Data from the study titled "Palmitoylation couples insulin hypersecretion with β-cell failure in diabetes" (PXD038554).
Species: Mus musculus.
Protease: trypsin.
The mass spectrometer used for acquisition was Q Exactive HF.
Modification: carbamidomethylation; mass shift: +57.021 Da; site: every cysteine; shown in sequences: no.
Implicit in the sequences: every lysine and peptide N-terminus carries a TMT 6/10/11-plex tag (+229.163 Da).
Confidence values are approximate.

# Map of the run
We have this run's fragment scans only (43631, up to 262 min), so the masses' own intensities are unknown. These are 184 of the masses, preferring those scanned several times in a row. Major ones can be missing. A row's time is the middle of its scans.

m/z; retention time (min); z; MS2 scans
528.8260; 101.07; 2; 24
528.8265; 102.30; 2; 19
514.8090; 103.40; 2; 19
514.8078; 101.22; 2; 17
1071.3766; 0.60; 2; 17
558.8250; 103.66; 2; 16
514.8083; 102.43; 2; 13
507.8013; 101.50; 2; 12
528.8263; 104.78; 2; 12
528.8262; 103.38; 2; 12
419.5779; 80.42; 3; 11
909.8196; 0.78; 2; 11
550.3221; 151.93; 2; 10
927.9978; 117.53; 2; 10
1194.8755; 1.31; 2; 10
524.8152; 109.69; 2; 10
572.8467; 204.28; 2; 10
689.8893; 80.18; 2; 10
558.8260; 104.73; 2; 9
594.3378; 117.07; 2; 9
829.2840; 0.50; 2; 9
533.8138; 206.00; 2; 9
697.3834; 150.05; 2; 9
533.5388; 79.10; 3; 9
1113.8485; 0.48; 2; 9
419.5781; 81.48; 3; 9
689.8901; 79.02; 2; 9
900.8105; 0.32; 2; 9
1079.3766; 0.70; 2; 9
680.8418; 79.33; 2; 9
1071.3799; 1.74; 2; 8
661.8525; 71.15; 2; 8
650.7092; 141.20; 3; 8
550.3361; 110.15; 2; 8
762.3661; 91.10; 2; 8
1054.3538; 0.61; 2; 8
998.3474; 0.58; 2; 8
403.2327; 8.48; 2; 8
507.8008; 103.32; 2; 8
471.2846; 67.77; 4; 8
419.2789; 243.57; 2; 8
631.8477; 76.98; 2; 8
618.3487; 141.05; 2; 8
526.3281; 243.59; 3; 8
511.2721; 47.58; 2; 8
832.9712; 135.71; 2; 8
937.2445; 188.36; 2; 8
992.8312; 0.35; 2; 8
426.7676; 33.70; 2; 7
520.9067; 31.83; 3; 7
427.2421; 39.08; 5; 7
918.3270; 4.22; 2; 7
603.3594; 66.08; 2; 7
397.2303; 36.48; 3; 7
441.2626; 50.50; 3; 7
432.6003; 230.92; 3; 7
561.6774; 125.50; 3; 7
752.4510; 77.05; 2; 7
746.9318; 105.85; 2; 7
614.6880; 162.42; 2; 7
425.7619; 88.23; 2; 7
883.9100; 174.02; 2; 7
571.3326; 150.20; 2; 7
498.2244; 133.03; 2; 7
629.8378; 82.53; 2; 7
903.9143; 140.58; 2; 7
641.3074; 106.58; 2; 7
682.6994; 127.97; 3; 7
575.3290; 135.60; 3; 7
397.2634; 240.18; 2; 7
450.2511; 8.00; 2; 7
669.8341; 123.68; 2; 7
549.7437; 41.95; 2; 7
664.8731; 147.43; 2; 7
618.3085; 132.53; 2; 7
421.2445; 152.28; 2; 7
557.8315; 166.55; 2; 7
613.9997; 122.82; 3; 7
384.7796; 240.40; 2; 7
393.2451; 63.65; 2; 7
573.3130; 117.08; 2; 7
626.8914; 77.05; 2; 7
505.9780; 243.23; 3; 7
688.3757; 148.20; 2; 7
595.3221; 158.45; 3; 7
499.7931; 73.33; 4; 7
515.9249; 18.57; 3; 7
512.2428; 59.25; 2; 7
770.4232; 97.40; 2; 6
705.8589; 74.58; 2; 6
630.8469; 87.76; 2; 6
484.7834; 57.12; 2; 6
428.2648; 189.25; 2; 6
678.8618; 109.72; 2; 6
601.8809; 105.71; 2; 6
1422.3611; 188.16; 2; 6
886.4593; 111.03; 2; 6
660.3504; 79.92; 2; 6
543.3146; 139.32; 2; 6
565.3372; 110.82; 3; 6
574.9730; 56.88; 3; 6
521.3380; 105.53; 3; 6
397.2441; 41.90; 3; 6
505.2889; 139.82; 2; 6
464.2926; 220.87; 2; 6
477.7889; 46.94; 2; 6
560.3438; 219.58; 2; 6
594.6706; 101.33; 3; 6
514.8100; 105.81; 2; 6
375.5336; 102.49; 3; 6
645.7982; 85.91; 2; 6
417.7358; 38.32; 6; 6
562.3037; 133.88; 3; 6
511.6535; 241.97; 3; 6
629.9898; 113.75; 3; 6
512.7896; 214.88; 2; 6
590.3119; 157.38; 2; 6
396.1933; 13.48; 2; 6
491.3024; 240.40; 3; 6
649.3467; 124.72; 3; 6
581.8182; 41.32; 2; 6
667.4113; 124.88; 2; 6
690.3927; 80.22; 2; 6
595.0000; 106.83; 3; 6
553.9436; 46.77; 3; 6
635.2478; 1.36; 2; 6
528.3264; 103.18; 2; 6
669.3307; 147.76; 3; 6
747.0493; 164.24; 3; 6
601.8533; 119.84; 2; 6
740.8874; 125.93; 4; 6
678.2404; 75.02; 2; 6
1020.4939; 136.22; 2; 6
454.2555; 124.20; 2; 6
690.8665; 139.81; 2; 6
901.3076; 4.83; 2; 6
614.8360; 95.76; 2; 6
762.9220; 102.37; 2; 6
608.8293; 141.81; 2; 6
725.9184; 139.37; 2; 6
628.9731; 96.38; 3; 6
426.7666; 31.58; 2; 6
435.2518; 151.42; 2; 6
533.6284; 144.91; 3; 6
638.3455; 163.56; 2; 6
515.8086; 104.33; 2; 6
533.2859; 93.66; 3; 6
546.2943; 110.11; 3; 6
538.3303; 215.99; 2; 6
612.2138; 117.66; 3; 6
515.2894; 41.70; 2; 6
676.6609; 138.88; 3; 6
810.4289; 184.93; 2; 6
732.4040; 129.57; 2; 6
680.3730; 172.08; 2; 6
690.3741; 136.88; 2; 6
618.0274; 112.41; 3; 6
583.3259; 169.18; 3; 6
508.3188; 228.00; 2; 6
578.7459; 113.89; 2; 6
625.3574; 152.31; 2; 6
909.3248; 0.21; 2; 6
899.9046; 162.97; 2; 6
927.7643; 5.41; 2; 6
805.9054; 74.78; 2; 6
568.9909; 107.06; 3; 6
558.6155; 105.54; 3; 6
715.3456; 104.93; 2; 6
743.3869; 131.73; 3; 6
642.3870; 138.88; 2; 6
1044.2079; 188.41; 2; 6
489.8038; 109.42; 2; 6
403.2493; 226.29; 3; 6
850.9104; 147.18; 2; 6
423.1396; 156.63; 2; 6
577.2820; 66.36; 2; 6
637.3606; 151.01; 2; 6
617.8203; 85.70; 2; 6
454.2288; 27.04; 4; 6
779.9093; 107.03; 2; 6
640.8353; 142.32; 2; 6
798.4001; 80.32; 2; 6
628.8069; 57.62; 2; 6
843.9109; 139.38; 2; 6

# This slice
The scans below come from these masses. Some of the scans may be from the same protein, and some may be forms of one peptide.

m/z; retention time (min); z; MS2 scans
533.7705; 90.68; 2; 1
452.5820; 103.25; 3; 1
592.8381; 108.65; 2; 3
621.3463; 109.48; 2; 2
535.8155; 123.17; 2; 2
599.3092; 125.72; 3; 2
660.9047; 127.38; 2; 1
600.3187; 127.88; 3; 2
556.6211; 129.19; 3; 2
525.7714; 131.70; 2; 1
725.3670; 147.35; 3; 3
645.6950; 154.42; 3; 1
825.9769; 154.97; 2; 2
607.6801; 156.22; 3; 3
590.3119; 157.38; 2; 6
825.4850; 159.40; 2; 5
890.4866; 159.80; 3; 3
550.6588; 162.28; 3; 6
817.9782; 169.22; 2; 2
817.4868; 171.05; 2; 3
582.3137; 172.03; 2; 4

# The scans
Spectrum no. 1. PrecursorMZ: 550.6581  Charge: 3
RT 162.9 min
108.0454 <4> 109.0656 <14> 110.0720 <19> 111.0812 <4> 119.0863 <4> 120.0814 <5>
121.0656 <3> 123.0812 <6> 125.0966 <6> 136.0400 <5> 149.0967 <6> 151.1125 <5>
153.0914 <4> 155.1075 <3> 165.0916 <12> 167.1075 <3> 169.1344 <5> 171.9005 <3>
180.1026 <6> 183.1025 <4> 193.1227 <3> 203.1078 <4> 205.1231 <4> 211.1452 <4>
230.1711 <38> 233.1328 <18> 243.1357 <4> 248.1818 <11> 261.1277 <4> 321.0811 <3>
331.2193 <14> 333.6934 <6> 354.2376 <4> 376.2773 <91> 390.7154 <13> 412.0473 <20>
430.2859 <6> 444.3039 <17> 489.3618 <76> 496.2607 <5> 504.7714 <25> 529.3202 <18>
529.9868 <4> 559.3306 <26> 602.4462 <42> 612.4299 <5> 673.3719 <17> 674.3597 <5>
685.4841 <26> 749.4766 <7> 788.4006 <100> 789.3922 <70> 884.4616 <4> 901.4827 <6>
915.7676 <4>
Candidates, best first:
- TLDNDIM(+15.99)LIK (very high)
From: Trypsin (P00761, Sus scrofa), a common contaminant
Peak identities: tag ion at 230.1711 | internal IM(+15.99)-CO at 233.1328 | internal IM(+15.99) at 261.1277 | b1 at 331.2193 | y1 at 376.2773 | b2 at 444.3039 | y2 at 489.3618 | b3 at 559.3306 | y3 at 602.4462 | b4 at 673.3719 | y4-CH4SO at 685.4841 | y4 at 749.4766 | b5 at 788.4006 | b6-NH3 at 884.4616 | b6 at 901.4827

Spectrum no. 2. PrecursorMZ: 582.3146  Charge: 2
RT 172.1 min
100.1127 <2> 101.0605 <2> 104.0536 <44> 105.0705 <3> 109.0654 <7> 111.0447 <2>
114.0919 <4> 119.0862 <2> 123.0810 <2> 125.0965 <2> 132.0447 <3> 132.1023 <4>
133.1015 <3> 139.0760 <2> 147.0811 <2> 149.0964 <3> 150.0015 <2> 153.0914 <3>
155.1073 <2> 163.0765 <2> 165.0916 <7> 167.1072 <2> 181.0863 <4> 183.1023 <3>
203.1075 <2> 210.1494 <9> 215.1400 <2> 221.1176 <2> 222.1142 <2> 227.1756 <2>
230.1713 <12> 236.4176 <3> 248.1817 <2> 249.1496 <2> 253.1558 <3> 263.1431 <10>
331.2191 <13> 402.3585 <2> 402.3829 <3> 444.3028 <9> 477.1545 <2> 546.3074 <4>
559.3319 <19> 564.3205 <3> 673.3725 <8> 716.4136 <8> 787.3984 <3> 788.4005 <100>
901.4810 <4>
Against scan 1, the neutral mass is about 486.34 Da lighter. The peaks in common include that scan's b1, b2, b3, b4, b5 and b6. Shifted by that mass: that scan's y4 to 263.1431 (y2 here).
Candidates, best first:
- TLDNDIML (very high)
From: Trypsin (P00761, Sus scrofa), a common contaminant
Peak identities: imm M at 104.0536 | y1-H2O at 114.0919 | y1 at 132.1023 | tag ion at 230.1713 | y2 at 263.1431 | b1 at 331.2191 | b2 at 444.3028 | b3 at 559.3319 | b4 at 673.3725 | b5 at 788.4005 | b6 at 901.4810

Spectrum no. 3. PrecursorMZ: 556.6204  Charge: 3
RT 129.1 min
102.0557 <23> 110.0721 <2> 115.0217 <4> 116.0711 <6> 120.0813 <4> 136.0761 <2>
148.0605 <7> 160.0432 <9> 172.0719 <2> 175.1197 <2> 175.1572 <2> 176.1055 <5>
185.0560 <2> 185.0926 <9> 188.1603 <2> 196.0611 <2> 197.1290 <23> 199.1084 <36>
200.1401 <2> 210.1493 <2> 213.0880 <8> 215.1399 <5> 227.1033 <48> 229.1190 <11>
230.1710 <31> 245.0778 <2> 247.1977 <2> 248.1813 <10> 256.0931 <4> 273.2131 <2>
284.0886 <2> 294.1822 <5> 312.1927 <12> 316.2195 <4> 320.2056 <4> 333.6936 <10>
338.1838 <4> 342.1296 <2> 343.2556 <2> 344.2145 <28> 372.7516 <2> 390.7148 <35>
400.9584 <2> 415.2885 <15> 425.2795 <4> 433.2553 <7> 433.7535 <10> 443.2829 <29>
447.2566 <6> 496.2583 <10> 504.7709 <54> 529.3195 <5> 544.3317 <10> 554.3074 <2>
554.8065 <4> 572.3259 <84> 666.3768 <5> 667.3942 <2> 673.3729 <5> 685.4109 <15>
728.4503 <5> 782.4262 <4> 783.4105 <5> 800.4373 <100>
Candidates, best first:
- LGEHNIDVLEGNE (very high)
From: Trypsin (P00761, Sus scrofa), a common contaminant
Peak identities: imm E at 102.0557 | imm H at 110.0721 | y1 at 148.0605 | tag ion at 230.1710 | y2-NH3 at 245.0778 | b4²⁺ at 333.6936 | b1 at 343.2556 | b5²⁺ at 390.7148 | b6²⁺ at 447.2566 | b7-NH3²⁺ at 496.2583 | b7²⁺ at 504.7709 | b3 at 529.3195 | b8²⁺ at 554.3074 | b4 at 666.3768

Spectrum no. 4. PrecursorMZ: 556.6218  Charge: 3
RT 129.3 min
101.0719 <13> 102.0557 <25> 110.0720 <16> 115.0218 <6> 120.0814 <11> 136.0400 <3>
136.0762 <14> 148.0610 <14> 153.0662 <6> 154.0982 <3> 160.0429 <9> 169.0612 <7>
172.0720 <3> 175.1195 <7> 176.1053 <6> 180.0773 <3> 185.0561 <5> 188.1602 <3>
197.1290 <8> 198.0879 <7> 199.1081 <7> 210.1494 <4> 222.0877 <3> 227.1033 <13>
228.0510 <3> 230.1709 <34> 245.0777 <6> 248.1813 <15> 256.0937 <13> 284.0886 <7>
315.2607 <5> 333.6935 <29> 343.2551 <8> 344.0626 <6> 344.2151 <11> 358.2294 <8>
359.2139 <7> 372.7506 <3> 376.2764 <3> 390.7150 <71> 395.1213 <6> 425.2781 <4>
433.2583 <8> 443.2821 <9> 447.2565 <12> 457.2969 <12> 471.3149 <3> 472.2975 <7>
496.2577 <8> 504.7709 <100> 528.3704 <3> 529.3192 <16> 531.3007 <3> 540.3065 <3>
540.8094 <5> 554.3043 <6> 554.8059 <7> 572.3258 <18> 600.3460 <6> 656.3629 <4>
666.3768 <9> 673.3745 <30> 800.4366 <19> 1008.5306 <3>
The same precursor as scan 3 and at about the same time. Recurring here: scan 3's b3, b4, b4²⁺, b5²⁺, b6²⁺, b7²⁺, b8²⁺ and y1.
Candidates, best first:
- LGEHNIDVLEGNE (very high)
From: Trypsin (P00761, Sus scrofa), a common contaminant
Peak identities: imm E at 102.0557 | imm H at 110.0720 | y1 at 148.0610 | internal GN at 172.0720 | tag ion at 230.1709 | y2-NH3 at 245.0777 | a1 at 315.2607 | b4²⁺ at 333.6935 | b1 at 343.2551 | b5²⁺ at 390.7150 | b6²⁺ at 447.2565 | b7-NH3²⁺ at 496.2577 | b7²⁺ at 504.7709 | b3 at 529.3192 | b8²⁺ at 554.3043 | b8²⁺ 13C at 554.8059 | b4 at 666.3768 | b7 at 1008.5306

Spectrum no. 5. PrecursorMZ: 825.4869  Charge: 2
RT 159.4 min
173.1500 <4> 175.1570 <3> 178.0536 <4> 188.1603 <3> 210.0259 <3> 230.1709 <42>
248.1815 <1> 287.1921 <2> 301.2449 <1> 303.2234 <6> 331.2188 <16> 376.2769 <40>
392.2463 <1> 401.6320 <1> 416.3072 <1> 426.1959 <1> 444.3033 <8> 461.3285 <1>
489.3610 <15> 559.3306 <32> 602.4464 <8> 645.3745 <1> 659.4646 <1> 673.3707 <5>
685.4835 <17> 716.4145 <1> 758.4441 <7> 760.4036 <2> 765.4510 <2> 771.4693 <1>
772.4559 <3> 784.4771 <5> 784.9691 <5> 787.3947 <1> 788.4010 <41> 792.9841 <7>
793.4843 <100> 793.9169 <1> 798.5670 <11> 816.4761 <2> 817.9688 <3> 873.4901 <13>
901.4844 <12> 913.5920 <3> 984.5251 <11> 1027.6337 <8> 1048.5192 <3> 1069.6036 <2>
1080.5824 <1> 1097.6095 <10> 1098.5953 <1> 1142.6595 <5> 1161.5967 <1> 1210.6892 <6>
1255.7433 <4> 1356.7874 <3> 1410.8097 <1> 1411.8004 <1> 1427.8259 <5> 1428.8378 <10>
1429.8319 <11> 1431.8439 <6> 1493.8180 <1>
The same neutral mass as scan 1, in a different charge state, but 3 min earlier. Shared peaks include that scan's b2, b3, b4, b5, b6, y1, y2 and y3.
Candidates, best first:
- TLDNDIM(+15.99)LIK (very high)
From: Trypsin (P00761, Sus scrofa), a common contaminant
Peak identities: tag ion at 230.1709 | a1 at 303.2234 | b1 at 331.2188 | y1 at 376.2769 | a2 at 416.3072 | b2 at 444.3033 | y2 at 489.3610 | b3 at 559.3306 | y3 at 602.4464 | a4 at 645.3745 | b4 at 673.3707 | y4-CH4SO at 685.4835 | a5 at 760.4036 | b5 at 788.4010 | prec-CH4SO²⁺ at 793.4843 | y5-CH4SO at 798.5670 | prec-H2O²⁺ at 816.4761 | a6 at 873.4901 | b6 at 901.4844 | y6-CH4SO at 913.5920 | b7-CH4SO at 984.5251 | y7-CH4SO at 1027.6337 | b7 at 1048.5192 | b8-CH4SO at 1097.6095 | y8-CH4SO at 1142.6595 | b8 at 1161.5967 | b9-CH4SO at 1210.6892 | y9-CH4SO at 1255.7433

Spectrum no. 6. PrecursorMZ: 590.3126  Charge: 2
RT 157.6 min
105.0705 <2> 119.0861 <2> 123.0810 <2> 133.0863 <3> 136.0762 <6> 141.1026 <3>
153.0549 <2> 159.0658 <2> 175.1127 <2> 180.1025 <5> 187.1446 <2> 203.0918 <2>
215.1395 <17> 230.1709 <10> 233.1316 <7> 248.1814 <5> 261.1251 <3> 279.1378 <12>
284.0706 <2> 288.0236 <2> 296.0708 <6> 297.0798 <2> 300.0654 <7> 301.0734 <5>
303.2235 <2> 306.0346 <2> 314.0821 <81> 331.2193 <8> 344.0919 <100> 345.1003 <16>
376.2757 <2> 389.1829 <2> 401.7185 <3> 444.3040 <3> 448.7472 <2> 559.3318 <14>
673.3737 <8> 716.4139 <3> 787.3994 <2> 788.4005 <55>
Against scan 2, the neutral mass is about 16.00 Da heavier. The peaks in common include scan 2's b1, b2, b3, b4 and b5. Moved by the same mass: scan 2's y2 to 279.1378.
Candidates, best first:
- TLDNDIM(+15.99)L (very high)
From: Trypsin (P00761, Sus scrofa), a common contaminant
Peak identities: y2-CH4SO at 215.1395 | tag ion at 230.1709 | y2 at 279.1378 | a1 at 303.2235 | b1 at 331.2193 | b2 at 444.3040 | b3 at 559.3318 | b4 at 673.3737 | b5 at 788.4005

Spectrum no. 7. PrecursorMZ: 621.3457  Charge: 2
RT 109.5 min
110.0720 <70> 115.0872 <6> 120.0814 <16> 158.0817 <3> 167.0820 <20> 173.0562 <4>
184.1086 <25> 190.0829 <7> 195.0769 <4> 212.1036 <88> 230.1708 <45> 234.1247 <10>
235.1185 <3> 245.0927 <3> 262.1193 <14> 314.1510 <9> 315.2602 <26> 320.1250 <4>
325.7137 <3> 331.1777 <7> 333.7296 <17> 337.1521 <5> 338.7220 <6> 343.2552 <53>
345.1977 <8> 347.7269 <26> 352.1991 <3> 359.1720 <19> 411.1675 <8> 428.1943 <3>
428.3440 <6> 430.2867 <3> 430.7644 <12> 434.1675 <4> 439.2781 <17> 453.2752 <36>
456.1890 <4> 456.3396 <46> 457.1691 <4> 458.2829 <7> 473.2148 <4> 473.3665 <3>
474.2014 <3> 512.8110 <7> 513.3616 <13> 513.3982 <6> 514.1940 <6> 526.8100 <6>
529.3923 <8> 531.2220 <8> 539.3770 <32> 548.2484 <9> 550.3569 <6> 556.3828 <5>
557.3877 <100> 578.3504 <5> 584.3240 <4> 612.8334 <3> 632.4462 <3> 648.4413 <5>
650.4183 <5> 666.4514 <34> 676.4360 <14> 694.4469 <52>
Candidates, best first:
- IITHPNFNG (very high)
From: Trypsin (P00761, Sus scrofa), a common contaminant
Peak identities: imm H at 110.0720 | imm F at 120.0814 | y2-NH3 at 173.0562 | internal PN-CO at 184.1086 | y2 at 190.0829 | internal PN at 212.1036 | tag ion at 230.1708 | internal NF-CO at 234.1247 | internal HP at 235.1185 | internal NF at 262.1193 | a1 at 315.2602 | y3-NH3 at 320.1250 | y3 at 337.1521 | b4-H2O²⁺ at 338.7220 | b1 at 343.2552 | b4²⁺ at 347.7269 | internal ITH at 352.1991 | internal PNF at 359.1720 | a2 at 428.3440 | y4-NH3 at 434.1675 | b6²⁺ at 453.2752 | b2 at 456.3396 | internal PNFN at 473.2148 | b7²⁺ at 526.8100 | a3 at 529.3923 | y5-NH3 at 531.2220 | b3-H2O at 539.3770 | y5 at 548.2484 | b3 at 557.3877 | prec-NH3²⁺ at 612.8334 | a4 at 666.4514 | b4-H2O at 676.4360 | b4 at 694.4469

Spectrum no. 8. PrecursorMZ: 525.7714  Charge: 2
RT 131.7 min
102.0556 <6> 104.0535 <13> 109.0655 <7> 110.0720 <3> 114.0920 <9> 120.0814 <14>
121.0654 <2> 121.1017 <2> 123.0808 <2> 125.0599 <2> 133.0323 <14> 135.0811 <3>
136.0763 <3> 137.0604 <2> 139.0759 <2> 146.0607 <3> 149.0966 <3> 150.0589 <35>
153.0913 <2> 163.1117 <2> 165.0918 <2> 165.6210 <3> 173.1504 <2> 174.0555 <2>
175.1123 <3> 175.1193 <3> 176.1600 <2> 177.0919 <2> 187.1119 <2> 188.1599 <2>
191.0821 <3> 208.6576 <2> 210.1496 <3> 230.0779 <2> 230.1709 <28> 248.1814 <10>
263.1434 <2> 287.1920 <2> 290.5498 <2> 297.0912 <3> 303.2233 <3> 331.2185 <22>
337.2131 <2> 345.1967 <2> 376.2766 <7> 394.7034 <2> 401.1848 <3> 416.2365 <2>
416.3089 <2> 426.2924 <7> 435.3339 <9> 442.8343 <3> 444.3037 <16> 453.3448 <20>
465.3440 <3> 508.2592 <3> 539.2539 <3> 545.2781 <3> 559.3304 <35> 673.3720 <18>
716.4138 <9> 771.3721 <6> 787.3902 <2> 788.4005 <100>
Relative to scan 2, the neutral mass is about 113.09 Da lighter. The peaks in common include scan 2's b1, b2, b3, b4 and b5. Shifted by that mass: scan 2's y2 to 150.0589 (y1 here).
Candidates, best first:
- TLDNDIM (very high)
From: Trypsin (P00761, Sus scrofa), a common contaminant
Peak identities: imm M at 104.0535 | y1 at 150.0589 | internal DN at 230.0779 | tag ion at 230.1709 | y2 at 263.1434 | a1 at 303.2233 | b1 at 331.2185 | a2 at 416.3089 | b2-H2O at 426.2924 | b2 at 444.3037 | b3 at 559.3304 | b4 at 673.3720 | b5-NH3 at 771.3721 | b5 at 788.4005

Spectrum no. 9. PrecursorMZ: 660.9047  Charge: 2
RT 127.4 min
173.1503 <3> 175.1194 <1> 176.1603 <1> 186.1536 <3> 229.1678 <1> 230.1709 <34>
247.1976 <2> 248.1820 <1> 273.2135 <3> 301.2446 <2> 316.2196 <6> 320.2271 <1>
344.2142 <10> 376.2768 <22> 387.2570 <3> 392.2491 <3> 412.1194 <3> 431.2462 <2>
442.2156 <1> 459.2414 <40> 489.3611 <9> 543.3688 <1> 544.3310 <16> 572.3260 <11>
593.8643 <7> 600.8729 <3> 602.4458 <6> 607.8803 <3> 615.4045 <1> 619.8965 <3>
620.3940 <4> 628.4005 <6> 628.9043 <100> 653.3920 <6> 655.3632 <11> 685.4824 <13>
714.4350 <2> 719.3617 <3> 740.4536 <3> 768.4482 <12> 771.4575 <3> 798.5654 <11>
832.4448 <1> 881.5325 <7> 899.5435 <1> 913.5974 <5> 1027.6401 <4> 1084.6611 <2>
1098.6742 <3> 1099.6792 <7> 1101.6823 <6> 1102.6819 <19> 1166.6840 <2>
Relative to scan 1, this peptide measures about 329.16 Da lighter. Shared peaks include scan 1's y1, y2 and y3. Shifted by that mass: scan 1's b4 to 344.2142 (b1 here), b5 to 459.2414 (b2 here), b6 to 572.3260 (b3 here).
Candidates, best first:
- NDIM(+15.99)LIK (high)
- NDLM(+15.99)LIK (very low)
From: Trypsin (P00761, Sus scrofa) (or a close relative), a common contaminant
Peak identities under the best match: tag ion at 230.1709 | a1 at 316.2196 | b1 at 344.2142 | y1 at 376.2768 | a2 at 431.2462 | b2-NH3 at 442.2156 | b2 at 459.2414 | y2 at 489.3611 | a3 at 544.3310 | b3 at 572.3260 | y3 at 602.4458 | prec-CH4SO²⁺ at 628.9043 | b4-CH4SO at 655.3632 | y4-CH4SO at 685.4824 | b4 at 719.3617 | b5-CH4SO at 768.4482 | y5-CH4SO at 798.5654 | b5 at 832.4448 | b6-CH4SO at 881.5325 | y6-CH4SO at 913.5974

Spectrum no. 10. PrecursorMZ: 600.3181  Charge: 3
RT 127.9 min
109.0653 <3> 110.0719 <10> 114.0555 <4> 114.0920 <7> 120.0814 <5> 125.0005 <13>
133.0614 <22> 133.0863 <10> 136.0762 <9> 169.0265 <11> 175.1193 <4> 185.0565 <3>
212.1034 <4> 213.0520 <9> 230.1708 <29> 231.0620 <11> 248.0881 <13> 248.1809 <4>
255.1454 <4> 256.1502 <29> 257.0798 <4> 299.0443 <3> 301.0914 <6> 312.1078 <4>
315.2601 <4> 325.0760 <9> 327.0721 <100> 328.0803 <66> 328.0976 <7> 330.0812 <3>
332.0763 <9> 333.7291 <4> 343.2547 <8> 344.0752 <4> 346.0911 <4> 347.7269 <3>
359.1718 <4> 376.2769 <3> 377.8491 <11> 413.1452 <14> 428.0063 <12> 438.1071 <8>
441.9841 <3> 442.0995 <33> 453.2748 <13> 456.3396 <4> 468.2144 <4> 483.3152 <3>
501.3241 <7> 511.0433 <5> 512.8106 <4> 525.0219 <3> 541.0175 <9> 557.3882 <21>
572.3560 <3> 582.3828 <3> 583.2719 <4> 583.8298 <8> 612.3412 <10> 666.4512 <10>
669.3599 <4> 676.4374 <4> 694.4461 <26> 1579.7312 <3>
Compared with scan 7, the neutral mass is about 557.26 Da heavier. The peaks in common include scan 7's b1, b2, b3, b4, b4²⁺ and b6²⁺.
Candidates, best first:
- IITHPNFNGNTLDN (very high)
From: Trypsin (P00761, Sus scrofa), a common contaminant
Peak identities: imm H at 110.0719 | imm F at 120.0814 | y1 at 133.0614 | tag ion at 230.1708 | y2-NH3 at 231.0620 | y2 at 248.0881 | a1 at 315.2601 | b1 at 343.2547 | b4²⁺ at 347.7269 | internal PNF at 359.1718 | b6²⁺ at 453.2748 | b2 at 456.3396 | b3 at 557.3882 | b8²⁺ at 583.8298 | b9²⁺ at 612.3412 | a4 at 666.4512 | b10²⁺ at 669.3599 | b4-H2O at 676.4374 | b4 at 694.4461

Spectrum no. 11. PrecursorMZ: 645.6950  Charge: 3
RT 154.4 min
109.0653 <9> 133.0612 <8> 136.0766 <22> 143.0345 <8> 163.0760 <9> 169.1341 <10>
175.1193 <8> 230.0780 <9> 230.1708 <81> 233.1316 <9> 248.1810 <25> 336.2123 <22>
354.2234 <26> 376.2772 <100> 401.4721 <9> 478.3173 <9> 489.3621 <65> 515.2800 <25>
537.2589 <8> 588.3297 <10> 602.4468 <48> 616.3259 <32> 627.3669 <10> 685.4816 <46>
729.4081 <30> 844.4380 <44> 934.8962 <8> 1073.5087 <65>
Relative to scan 5, this peptide measures about 285.10 Da heavier. Recurring here: scan 5's y1, y2 and y3. Shifted by that mass: scan 5's b1 to 616.3259 (b4 here), b2 to 729.4081 (b5 here), b3 to 844.4380 (b6 here), b5 to 1073.5087 (b8 here).
Candidates, best first:
- NGNTLDNDIM(+15.99)LIK (very high)
From: Trypsin (P00761, Sus scrofa), a common contaminant
Peak identities: internal DN at 230.0780 | tag ion at 230.1708 | y1 at 376.2772 | y2 at 489.3621 | b3 at 515.2800 | a4 at 588.3297 | y3 at 602.4468 | b4 at 616.3259 | y4-CH4SO at 685.4816 | b5 at 729.4081 | b6 at 844.4380 | b8 at 1073.5087

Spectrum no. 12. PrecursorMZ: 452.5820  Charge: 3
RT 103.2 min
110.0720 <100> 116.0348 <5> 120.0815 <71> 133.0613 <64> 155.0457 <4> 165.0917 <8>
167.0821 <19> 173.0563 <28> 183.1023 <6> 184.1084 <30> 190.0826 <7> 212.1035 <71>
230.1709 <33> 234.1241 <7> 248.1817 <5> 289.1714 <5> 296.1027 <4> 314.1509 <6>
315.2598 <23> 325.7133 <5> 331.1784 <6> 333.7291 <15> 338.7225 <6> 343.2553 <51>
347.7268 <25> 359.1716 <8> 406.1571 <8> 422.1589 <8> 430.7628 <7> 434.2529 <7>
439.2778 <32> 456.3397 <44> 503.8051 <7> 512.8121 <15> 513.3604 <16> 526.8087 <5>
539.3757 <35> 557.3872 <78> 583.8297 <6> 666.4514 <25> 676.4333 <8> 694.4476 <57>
Against scan 7, the neutral mass is about 114.05 Da heavier. The peaks in common include scan 7's b1, b2, b3, b4, b4²⁺ and b7²⁺.
Candidates, best first:
- IITHPNFNGN (very high)
From: Trypsin (P00761, Sus scrofa), a common contaminant
Peak identities: imm H at 110.0720 | y1-NH3 at 116.0348 | imm F at 120.0815 | y1 at 133.0613 | y2-NH3 at 173.0563 | internal PN-CO at 184.1084 | y2 at 190.0826 | internal PN at 212.1035 | tag ion at 230.1709 | a1 at 315.2598 | b4-H2O²⁺ at 338.7225 | b1 at 343.2553 | b4²⁺ at 347.7268 | internal PNF at 359.1716 | b2 at 456.3397 | b7²⁺ at 526.8087 | b3-H2O at 539.3757 | b3 at 557.3872 | b8²⁺ at 583.8297 | a4 at 666.4514 | b4-H2O at 676.4333 | b4 at 694.4476

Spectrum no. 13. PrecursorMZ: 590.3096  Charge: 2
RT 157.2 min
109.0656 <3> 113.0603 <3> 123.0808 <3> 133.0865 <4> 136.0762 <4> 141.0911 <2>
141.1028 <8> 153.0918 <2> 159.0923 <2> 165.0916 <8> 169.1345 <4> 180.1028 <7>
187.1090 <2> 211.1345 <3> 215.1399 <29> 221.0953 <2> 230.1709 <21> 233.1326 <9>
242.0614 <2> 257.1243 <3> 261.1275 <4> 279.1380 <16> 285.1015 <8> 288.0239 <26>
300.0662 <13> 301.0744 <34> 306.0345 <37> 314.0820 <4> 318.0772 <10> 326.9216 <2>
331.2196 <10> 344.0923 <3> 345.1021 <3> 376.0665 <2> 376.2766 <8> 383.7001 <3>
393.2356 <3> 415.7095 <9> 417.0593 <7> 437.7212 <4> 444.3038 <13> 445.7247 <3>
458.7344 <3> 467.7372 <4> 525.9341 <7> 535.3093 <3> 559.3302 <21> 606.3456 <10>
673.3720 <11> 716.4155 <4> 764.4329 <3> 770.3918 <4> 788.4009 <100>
The same precursor as scan 6 and at about the same time. Recurring here: that scan's b1, b2, b3, b4, b5 and y2.
Candidates, best first:
- TLDNDIM(+15.99)L (very high)
From: Trypsin (P00761, Sus scrofa), a common contaminant
Peak identities: y2-CH4SO at 215.1399 | tag ion at 230.1709 | y2-H2O at 261.1275 | y2 at 279.1380 | b1 at 331.2196 | internal DND at 345.1021 | b2 at 444.3038 | b3 at 559.3302 | b4 at 673.3720 | b5-H2O at 770.3918 | b5 at 788.4009

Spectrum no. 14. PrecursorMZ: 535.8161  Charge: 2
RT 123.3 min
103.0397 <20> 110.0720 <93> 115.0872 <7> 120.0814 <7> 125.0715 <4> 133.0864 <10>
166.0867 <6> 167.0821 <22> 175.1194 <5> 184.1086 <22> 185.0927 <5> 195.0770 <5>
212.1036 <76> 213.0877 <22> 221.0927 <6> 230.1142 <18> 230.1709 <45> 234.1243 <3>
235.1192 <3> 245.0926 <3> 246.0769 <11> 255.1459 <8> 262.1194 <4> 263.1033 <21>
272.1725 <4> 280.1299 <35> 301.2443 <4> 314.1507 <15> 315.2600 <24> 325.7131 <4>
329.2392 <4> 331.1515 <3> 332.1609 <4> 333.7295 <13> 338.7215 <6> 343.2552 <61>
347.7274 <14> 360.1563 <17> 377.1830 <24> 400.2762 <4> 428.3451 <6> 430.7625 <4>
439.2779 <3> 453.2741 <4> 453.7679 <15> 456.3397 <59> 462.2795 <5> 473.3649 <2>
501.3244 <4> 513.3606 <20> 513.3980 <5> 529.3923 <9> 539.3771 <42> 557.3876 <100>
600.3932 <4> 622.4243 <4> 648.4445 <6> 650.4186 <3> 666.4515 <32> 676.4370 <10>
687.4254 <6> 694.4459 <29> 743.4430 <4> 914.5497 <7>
Relative to scan 7, the neutral mass is about 171.06 Da lighter. The peaks in common include that scan's b1, b2, b3, b4, b4²⁺ and b6²⁺. Moved by the same mass: scan 7's y3 to 166.0867 (y1 here), y5 to 377.1830 (y3 here).
Candidates, best first:
- IITHPNF (very high)
From: Trypsin (P00761, Sus scrofa), a common contaminant
Peak identities: imm H at 110.0720 | imm F at 120.0814 | y1 at 166.0867 | internal PN-CO at 184.1086 | internal PN at 212.1036 | tag ion at 230.1709 | internal HP at 235.1192 | y2-H2O at 262.1194 | y2-NH3 at 263.1033 | y2 at 280.1299 | a1 at 315.2600 | b4-H2O²⁺ at 338.7215 | b1 at 343.2552 | b4²⁺ at 347.7274 | y3-NH3 at 360.1563 | y3 at 377.1830 | a2 at 428.3451 | b6²⁺ at 453.2741 | b2 at 456.3397 | a3 at 529.3923 | b3-H2O at 539.3771 | b3 at 557.3876 | a4 at 666.4515 | b4-H2O at 676.4370 | b4 at 694.4459

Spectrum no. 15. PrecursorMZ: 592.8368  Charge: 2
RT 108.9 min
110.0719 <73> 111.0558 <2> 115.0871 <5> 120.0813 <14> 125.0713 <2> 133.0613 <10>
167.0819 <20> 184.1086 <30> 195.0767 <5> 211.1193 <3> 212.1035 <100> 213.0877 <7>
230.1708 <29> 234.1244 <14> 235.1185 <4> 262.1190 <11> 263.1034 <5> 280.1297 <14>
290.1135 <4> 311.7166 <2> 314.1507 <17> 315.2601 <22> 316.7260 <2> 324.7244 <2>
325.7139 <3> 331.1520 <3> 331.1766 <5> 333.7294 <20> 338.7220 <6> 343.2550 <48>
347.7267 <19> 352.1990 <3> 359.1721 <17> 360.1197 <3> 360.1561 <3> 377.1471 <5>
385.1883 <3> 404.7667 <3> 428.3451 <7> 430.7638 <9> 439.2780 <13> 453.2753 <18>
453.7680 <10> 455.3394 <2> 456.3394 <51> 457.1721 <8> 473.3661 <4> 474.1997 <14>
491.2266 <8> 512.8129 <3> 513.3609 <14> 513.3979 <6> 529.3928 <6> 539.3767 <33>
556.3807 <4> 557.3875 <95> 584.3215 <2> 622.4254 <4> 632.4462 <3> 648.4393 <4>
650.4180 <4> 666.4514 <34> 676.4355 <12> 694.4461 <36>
Against scan 7, the neutral mass is about 57.02 Da lighter. Recurring here: scan 7's b1, b2, b3, b4, b4²⁺ and b6²⁺. Shifted by that mass: scan 7's y2 to 133.0613 (y1 here), y3 to 280.1297 (y2 here), y5 to 491.2266 (y4 here).
Candidates, best first:
- IITHPNFN (very high)
From: Trypsin (P00761, Sus scrofa), a common contaminant
Peak identities: imm H at 110.0719 | imm F at 120.0813 | y1 at 133.0613 | internal PN-CO at 184.1086 | internal PN at 212.1035 | tag ion at 230.1708 | internal HP at 235.1185 | y2-H2O at 262.1190 | y2-NH3 at 263.1034 | y2 at 280.1297 | a1 at 315.2601 | b4-H2O²⁺ at 338.7220 | b1 at 343.2550 | b4²⁺ at 347.7267 | internal ITH at 352.1990 | internal PNF at 359.1721 | y3-NH3 at 377.1471 | a2 at 428.3451 | b6²⁺ at 453.2753 | b2 at 456.3394 | y4-NH3 at 474.1997 | y4 at 491.2266 | a3 at 529.3928 | b3-H2O at 539.3767 | b3 at 557.3875 | prec-NH3²⁺ at 584.3215 | a4 at 666.4514 | b4-H2O at 676.4355 | b4 at 694.4461

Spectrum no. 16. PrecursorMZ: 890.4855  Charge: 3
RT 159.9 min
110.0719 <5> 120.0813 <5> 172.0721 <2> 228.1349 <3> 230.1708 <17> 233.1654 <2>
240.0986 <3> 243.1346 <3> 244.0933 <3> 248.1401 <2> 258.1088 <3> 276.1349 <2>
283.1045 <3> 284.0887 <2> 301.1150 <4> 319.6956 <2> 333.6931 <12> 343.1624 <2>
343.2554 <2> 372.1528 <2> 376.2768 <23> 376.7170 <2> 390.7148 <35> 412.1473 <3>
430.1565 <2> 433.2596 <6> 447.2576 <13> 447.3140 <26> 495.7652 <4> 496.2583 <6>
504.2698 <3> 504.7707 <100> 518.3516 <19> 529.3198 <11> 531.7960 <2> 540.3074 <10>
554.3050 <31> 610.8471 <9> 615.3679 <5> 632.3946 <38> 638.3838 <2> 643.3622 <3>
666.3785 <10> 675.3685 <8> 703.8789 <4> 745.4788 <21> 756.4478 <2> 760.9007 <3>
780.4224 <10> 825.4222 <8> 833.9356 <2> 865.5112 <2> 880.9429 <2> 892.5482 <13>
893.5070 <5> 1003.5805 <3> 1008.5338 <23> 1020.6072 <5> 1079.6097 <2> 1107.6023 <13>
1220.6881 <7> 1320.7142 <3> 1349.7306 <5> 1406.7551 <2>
Compared with scan 4, the neutral mass is about 1001.59 Da heavier. Shared peaks include scan 4's b3, b4, b4²⁺, b5²⁺, b6²⁺, b7, b7²⁺ and b8²⁺.
Candidates, best first:
- LGEHNIDVLEGNEQFINAAK (very high)
From: Trypsin (P00761, Sus scrofa), a common contaminant
Peak identities: imm H at 110.0719 | imm F at 120.0813 | internal GN at 172.0721 | internal NI at 228.1349 | tag ion at 230.1708 | internal EQ-H2O at 240.0986 | internal LE at 243.1346 | internal NE at 244.0933 | internal QF-CO at 248.1401 | internal EQ at 258.1088 | internal QF at 276.1349 | internal EGN-H2O at 283.1045 | internal EGN at 301.1150 | b4²⁺ at 333.6931 | internal NID at 343.1624 | b1 at 343.2554 | internal NEQ at 372.1528 | y1 at 376.2768 | b5²⁺ at 390.7148 | internal EGNE at 430.1565 | b6²⁺ at 447.2576 | y2 at 447.3140 | b7-H2O²⁺ at 495.7652 | b7-NH3²⁺ at 496.2583 | b7²⁺ at 504.7707 | y3 at 518.3516 | b3 at 529.3198 | b8²⁺ at 554.3050 | b9²⁺ at 610.8471 | y4-NH3 at 615.3679 | y4 at 632.3946 | a4 at 638.3838 | b4 at 666.3785 | b10²⁺ at 675.3685 | b11²⁺ at 703.8789 | y5 at 745.4788 | b12²⁺ at 760.9007 | b5 at 780.4224 | b13²⁺ at 825.4222 | a6 at 865.5112 | b14-NH3²⁺ at 880.9429 | y6 at 892.5482 | b6 at 893.5070 | y7-NH3 at 1003.5805 | b7 at 1008.5338 | y7 at 1020.6072 | a8 at 1079.6097 | b8 at 1107.6023 | b9 at 1220.6881 | y10 at 1320.7142 | b10 at 1349.7306 | b11 at 1406.7551

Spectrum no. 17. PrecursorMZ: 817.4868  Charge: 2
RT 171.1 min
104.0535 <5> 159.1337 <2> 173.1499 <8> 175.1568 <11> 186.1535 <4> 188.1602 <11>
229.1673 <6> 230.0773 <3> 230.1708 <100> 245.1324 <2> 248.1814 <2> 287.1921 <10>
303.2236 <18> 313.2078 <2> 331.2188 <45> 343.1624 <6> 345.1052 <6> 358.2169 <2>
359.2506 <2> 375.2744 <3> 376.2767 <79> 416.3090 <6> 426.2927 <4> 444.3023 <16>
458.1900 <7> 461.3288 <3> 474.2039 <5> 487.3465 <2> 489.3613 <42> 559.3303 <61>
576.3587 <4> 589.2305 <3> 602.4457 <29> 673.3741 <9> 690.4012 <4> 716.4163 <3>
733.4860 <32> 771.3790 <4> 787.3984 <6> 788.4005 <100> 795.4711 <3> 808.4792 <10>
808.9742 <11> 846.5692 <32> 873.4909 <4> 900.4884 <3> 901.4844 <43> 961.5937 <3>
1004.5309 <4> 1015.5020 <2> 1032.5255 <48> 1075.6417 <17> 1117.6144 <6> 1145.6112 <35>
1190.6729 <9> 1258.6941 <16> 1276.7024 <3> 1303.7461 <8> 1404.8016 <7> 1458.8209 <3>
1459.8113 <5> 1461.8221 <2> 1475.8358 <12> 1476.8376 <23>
Against scan 1, the neutral mass is about 15.99 Da lighter. Shared peaks include that scan's b2, b3, b4, b5, b6, y1, y2 and y3. Shifted by that mass: scan 1's y4 to 733.4860.
Candidates, best first:
- TLDNDIMLIK (very high)
From: Trypsin (P00761, Sus scrofa), a common contaminant
Peak identities: imm M at 104.0535 | internal DN at 230.0773 | tag ion at 230.1708 | internal IM at 245.1324 | a1 at 303.2236 | b1 at 331.2188 | internal LDN at 343.1624 | internal DND at 345.1052 | internal IML at 358.2169 | y1-NH3 at 359.2506 | y1 at 376.2767 | a2 at 416.3090 | b2-H2O at 426.2927 | b2 at 444.3023 | internal LDND at 458.1900 | internal NDIM at 474.2039 | y2 at 489.3613 | b3 at 559.3303 | y3 at 602.4457 | b4 at 673.3741 | y4 at 733.4860 | b5-NH3 at 771.3790 | b5 at 788.4005 | prec-H2O²⁺ at 808.4792 | prec-NH3²⁺ at 808.9742 | y5 at 846.5692 | a6 at 873.4909 | b6 at 901.4844 | y6 at 961.5937 | a7 at 1004.5309 | b7-NH3 at 1015.5020 | b7 at 1032.5255 | y7 at 1075.6417 | a8 at 1117.6144 | b8 at 1145.6112 | y8 at 1190.6729 | b9 at 1258.6941 | y9 at 1303.7461

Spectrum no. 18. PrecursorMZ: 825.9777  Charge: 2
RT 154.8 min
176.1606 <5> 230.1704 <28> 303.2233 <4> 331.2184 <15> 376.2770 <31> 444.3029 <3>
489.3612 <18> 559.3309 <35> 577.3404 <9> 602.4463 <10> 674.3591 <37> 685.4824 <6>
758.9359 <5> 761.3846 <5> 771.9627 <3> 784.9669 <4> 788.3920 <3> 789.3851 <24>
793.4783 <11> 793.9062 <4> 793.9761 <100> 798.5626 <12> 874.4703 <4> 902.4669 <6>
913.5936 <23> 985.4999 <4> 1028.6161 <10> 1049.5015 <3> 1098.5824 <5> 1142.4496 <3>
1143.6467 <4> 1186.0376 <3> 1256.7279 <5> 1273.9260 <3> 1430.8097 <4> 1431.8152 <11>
Relative to scan 5, this peptide measures about 0.98 Da heavier. Shared peaks include that scan's b1, b2, b3, y1, y2 and y3. Moved by the same mass: that scan's b4 to 674.3591, b5 to 789.3851, b6 to 902.4669, b7 to 1049.5015.
Candidates, best first:
- TLDN(+0.98)DIM(+15.99)LIK (very high)
From: Trypsin (P00761, Sus scrofa), a common contaminant
Peak identities: tag ion at 230.1704 | a1 at 303.2233 | b1 at 331.2184 | y1 at 376.2770 | b2 at 444.3029 | y2 at 489.3612 | b3 at 559.3309 | y3 at 602.4463 | b4 at 674.3591 | y4-CH4SO at 685.4824 | a5 at 761.3846 | b5 at 789.3851 | prec-CH4SO²⁺ at 793.9761 | y5-CH4SO at 798.5626 | a6 at 874.4703 | b6 at 902.4669 | y6-CH4SO at 913.5936 | b7-CH4SO at 985.4999 | y7-CH4SO at 1028.6161 | b7 at 1049.5015 | y8-CH4SO at 1143.6467 | y9-CH4SO at 1256.7279

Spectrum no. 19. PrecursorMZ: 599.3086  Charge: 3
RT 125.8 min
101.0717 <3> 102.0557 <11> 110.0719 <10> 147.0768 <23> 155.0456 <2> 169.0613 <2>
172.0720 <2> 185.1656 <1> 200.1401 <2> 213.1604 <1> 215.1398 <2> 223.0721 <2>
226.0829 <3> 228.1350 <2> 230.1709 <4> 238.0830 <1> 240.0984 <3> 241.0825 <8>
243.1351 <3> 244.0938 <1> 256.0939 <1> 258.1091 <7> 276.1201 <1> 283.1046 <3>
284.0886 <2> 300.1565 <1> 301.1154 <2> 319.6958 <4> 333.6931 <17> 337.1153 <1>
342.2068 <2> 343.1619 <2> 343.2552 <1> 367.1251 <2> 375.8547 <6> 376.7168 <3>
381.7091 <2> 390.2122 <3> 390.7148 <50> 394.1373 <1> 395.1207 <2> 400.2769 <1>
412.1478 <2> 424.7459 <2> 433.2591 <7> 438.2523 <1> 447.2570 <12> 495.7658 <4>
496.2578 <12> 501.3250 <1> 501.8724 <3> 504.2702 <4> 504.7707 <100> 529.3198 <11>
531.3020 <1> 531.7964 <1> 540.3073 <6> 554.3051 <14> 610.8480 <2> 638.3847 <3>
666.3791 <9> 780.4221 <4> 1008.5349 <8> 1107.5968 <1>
Relative to scan 4, the neutral mass is about 128.06 Da heavier. Recurring here: that scan's b3, b4, b4²⁺, b5²⁺, b6²⁺, b7, b7²⁺ and b8²⁺. Moved by the same mass: scan 4's y1 to 276.1201 (y2 here).
Candidates, best first:
- LGEHNIDVLEGNEQ (very high)
From: Trypsin (P00761, Sus scrofa), a common contaminant
Peak identities: imm Q at 101.0717 | imm E at 102.0557 | imm H at 110.0719 | y1 at 147.0768 | internal GN at 172.0720 | internal VL-CO at 185.1656 | internal NI-CO at 200.1401 | internal VL at 213.1604 | internal LE-CO at 215.1398 | internal NE-H2O at 226.0829 | internal NI at 228.1350 | tag ion at 230.1709 | internal LE at 243.1351 | internal NE at 244.0938 | y2-H2O at 258.1091 | y2 at 276.1201 | internal EGN-H2O at 283.1046 | internal LEG at 300.1565 | internal EGN at 301.1154 | b4²⁺ at 333.6931 | internal NID at 343.1619 | b1 at 343.2552 | b5-H2O²⁺ at 381.7091 | b5²⁺ at 390.7148 | b2 at 400.2769 | b6-H2O²⁺ at 438.2523 | b6²⁺ at 447.2570 | b7-H2O²⁺ at 495.7658 | b7-NH3²⁺ at 496.2578 | a3 at 501.3250 | b7²⁺ at 504.7707 | b3 at 529.3198 | b8²⁺ at 554.3051 | b9²⁺ at 610.8480 | a4 at 638.3847 | b4 at 666.3791 | b5 at 780.4221 | b7 at 1008.5349 | b8 at 1107.5968

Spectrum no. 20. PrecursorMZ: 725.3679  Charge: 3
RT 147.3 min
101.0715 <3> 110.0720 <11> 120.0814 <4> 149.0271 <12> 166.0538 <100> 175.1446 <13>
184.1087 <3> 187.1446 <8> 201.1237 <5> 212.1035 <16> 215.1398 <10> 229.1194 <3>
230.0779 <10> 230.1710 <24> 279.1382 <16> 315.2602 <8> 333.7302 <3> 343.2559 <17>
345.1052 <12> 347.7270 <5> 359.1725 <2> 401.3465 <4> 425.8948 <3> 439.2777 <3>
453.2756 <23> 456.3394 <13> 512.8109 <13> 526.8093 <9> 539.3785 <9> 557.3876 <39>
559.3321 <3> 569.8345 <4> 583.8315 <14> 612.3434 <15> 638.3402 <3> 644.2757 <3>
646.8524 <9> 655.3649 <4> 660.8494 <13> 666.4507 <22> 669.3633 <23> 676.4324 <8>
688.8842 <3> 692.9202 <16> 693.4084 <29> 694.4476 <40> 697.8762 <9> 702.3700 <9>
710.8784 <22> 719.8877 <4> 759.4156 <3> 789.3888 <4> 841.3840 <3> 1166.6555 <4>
Relative to scan 10, this peptide measures about 375.15 Da heavier. The peaks in common include that scan's b2, b3, b4, b4²⁺, b6²⁺, b8²⁺, b9²⁺ and b10²⁺.
Candidates, best first:
- IITHPNFNGNTLDNDIM(+15.99) (very high)
From: Trypsin (P00761, Sus scrofa), a common contaminant
Peak identities: imm H at 110.0720 | imm F at 120.0814 | y1 at 166.0538 | internal PN-CO at 184.1087 | internal LD-CO at 201.1237 | internal PN at 212.1035 | y2-CH4SO at 215.1398 | internal LD at 229.1194 | internal DN at 230.0779 | tag ion at 230.1710 | y2 at 279.1382 | a1 at 315.2602 | b1 at 343.2559 | internal DND at 345.1052 | b4²⁺ at 347.7270 | internal PNF at 359.1725 | b6²⁺ at 453.2756 | b2 at 456.3394 | b7²⁺ at 526.8093 | b3-H2O at 539.3785 | b3 at 557.3876 | b8²⁺ at 583.8315 | b9²⁺ at 612.3434 | b10-NH3²⁺ at 660.8494 | a4 at 666.4507 | b10²⁺ at 669.3633 | b4-H2O at 676.4324 | b4 at 694.4476 | b11-H2O²⁺ at 710.8784 | b11²⁺ at 719.8877 | b8 at 1166.6555

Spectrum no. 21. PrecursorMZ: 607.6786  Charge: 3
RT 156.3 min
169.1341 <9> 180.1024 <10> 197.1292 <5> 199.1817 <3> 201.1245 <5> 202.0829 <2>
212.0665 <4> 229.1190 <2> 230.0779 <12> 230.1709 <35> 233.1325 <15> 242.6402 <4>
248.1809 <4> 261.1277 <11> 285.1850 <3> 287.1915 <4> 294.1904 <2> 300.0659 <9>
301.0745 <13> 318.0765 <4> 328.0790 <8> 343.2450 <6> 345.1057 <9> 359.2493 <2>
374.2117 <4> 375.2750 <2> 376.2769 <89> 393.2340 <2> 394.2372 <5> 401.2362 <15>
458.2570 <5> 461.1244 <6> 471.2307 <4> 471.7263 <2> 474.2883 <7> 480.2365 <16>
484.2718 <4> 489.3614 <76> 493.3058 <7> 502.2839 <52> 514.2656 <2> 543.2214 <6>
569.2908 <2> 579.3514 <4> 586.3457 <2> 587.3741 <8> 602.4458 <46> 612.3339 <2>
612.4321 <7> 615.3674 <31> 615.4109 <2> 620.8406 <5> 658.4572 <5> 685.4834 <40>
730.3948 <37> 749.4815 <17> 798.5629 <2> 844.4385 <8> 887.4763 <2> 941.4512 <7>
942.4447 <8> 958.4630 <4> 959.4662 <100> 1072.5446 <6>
Against scan 11, this peptide measures about 114.05 Da lighter. The peaks in common include that scan's y1, y2 and y3. Moved by the same mass: that scan's b3 to 401.2362 (b2 here), b4 to 502.2839 (b3 here), b5 to 615.3674 (b4 here), b6 to 730.3948 (b5 here), b8 to 959.4662 (b7 here).
Candidates, best first:
- GNTLDNDIM(+15.99)LIK (very high)
From: Trypsin (P00761, Sus scrofa), a common contaminant
Peak identities: internal LD-CO at 201.1245 | internal DN-CO at 202.0829 | internal LD at 229.1190 | internal DN at 230.0779 | tag ion at 230.1709 | internal IM(+15.99)-CO at 233.1325 | internal IM(+15.99) at 261.1277 | b1 at 287.1915 | internal DND at 345.1057 | y1-NH3 at 359.2493 | internal IM(+15.99)L at 374.2117 | y1 at 376.2769 | b2 at 401.2362 | a3 at 474.2883 | b3-H2O at 484.2718 | y2 at 489.3614 | b3 at 502.2839 | prec-CH4SO³⁺ at 586.3457 | a4 at 587.3741 | y3 at 602.4458 | b4 at 615.3674 | y4-CH4SO at 685.4834 | b5 at 730.3948 | y4 at 749.4815 | y5-CH4SO at 798.5629 | b6 at 844.4385 | b7-H2O at 941.4512 | b7-NH3 at 942.4447 | b7 at 959.4662 | b8 at 1072.5446

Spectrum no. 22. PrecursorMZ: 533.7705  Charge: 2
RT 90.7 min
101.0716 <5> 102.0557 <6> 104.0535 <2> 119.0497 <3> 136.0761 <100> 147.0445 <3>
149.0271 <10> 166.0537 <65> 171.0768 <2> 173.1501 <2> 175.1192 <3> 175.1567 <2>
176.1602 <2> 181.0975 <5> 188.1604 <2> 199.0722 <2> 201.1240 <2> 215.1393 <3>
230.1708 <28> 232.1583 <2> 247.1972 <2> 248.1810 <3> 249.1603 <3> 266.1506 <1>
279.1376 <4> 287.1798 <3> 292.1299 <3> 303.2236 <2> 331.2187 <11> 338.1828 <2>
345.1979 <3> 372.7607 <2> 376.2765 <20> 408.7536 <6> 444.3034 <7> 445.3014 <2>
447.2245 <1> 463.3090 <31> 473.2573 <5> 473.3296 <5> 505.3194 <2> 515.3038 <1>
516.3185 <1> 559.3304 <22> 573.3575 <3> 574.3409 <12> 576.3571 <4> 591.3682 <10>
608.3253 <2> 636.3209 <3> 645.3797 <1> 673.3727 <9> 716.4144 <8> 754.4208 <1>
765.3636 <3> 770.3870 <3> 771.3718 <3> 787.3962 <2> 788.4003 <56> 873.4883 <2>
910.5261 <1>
Compared with scan 8, this peptide measures about 16.00 Da heavier. Recurring here: that scan's b1, b2, b3, b4 and b5. Moved by the same mass: scan 8's y1 to 166.0537, y2 to 279.1376.
Candidates, best first:
- TLDNDIM(+15.99) (very high)
From: Trypsin (P00761, Sus scrofa), a common contaminant
Peak identities: y1-CH4SO at 102.0557 | imm M at 104.0535 | y1 at 166.0537 | y2-CH4SO at 215.1393 | tag ion at 230.1708 | y2 at 279.1376 | a1 at 303.2236 | b1 at 331.2187 | b2 at 444.3034 | b3 at 559.3304 | a4 at 645.3797 | b4 at 673.3727 | b5-H2O at 770.3870 | b5-NH3 at 771.3718 | b5 at 788.4003

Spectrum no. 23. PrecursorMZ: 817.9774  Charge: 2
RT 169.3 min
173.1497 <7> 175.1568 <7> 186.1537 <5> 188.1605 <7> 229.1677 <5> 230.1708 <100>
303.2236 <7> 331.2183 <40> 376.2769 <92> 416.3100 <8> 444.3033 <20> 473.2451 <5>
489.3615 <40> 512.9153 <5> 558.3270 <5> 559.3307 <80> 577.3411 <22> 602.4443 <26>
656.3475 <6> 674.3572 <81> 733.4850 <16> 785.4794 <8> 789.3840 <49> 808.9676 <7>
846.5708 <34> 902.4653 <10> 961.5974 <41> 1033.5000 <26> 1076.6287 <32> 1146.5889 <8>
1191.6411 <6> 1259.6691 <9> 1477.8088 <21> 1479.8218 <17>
Relative to scan 17, this peptide measures about 0.98 Da heavier. Shared peaks include that scan's b2, b3, y1, y2, y3, y4, y5 and y6. Shifted by that mass: scan 17's b4 to 674.3572, b5 to 789.3840, b6 to 902.4653, b7 to 1033.5000, b8 to 1146.5889.
Candidates, best first:
- TLDN(+0.98)DIMLIK (very high)
From: Trypsin (P00761, Sus scrofa), a common contaminant
Peak identities: tag ion at 230.1708 | a1 at 303.2236 | b1 at 331.2183 | y1 at 376.2769 | a2 at 416.3100 | b2 at 444.3033 | internal DIML at 473.2451 | y2 at 489.3615 | b3 at 559.3307 | y3 at 602.4443 | b4-H2O at 656.3475 | b4 at 674.3572 | y4 at 733.4850 | b5 at 789.3840 | prec-H2O²⁺ at 808.9676 | y5 at 846.5708 | b6 at 902.4653 | y6 at 961.5974 | b7 at 1033.5000 | y7 at 1076.6287 | b8 at 1146.5889 | y8 at 1191.6411 | b9 at 1259.6691

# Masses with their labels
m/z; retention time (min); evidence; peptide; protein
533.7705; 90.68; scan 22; TLDNDIM(+15.99); Trypsin (P00761) of Sus scrofa, a contaminant
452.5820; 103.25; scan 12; IITHPNFNGN; Trypsin (P00761) of Sus scrofa, a contaminant
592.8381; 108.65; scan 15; IITHPNFN; Trypsin (P00761) of Sus scrofa, a contaminant
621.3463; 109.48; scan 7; IITHPNFNG; Trypsin (P00761) of Sus scrofa, a contaminant
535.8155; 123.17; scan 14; IITHPNF; Trypsin (P00761) of Sus scrofa, a contaminant
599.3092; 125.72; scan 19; LGEHNIDVLEGNEQ; Trypsin (P00761) of Sus scrofa, a contaminant
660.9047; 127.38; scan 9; NDIM(+15.99)LIK; Trypsin (P00761) of Sus scrofa (or a close relative), a contaminant
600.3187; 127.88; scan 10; IITHPNFNGNTLDN; Trypsin (P00761) of Sus scrofa, a contaminant
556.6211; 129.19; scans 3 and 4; LGEHNIDVLEGNE; Trypsin (P00761) of Sus scrofa, a contaminant
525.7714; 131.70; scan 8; TLDNDIM; Trypsin (P00761) of Sus scrofa, a contaminant
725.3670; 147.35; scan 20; IITHPNFNGNTLDNDIM(+15.99); Trypsin (P00761) of Sus scrofa, a contaminant
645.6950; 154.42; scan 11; NGNTLDNDIM(+15.99)LIK; Trypsin (P00761) of Sus scrofa, a contaminant
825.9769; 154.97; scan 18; TLDN(+0.98)DIM(+15.99)LIK; Trypsin (P00761) of Sus scrofa, a contaminant
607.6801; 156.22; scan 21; GNTLDNDIM(+15.99)LIK; Trypsin (P00761) of Sus scrofa, a contaminant
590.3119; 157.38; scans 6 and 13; TLDNDIM(+15.99)L; Trypsin (P00761) of Sus scrofa, a contaminant
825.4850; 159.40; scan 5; TLDNDIM(+15.99)LIK; Trypsin (P00761) of Sus scrofa, a contaminant
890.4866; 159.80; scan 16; LGEHNIDVLEGNEQFINAAK; Trypsin (P00761) of Sus scrofa, a contaminant
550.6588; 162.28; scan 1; TLDNDIM(+15.99)LIK; Trypsin (P00761) of Sus scrofa, a contaminant
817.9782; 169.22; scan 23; TLDN(+0.98)DIMLIK; Trypsin (P00761) of Sus scrofa, a contaminant
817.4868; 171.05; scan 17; TLDNDIMLIK; Trypsin (P00761) of Sus scrofa, a contaminant
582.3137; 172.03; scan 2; TLDNDIML; Trypsin (P00761) of Sus scrofa, a contaminant

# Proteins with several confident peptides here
- Scans 1, 2, 3, 4, 5, 6, 7, 8, 9, 10, 11, 12, 13, 14, 15, 16, 17, 18, 19, 20, 21, 22 and 23: 15 peptides of Trypsin (P00761, Sus scrofa), a common contaminant. These scans cover residues 58-97 of its 231 residues. 1 of the peptides could also come from a close relative.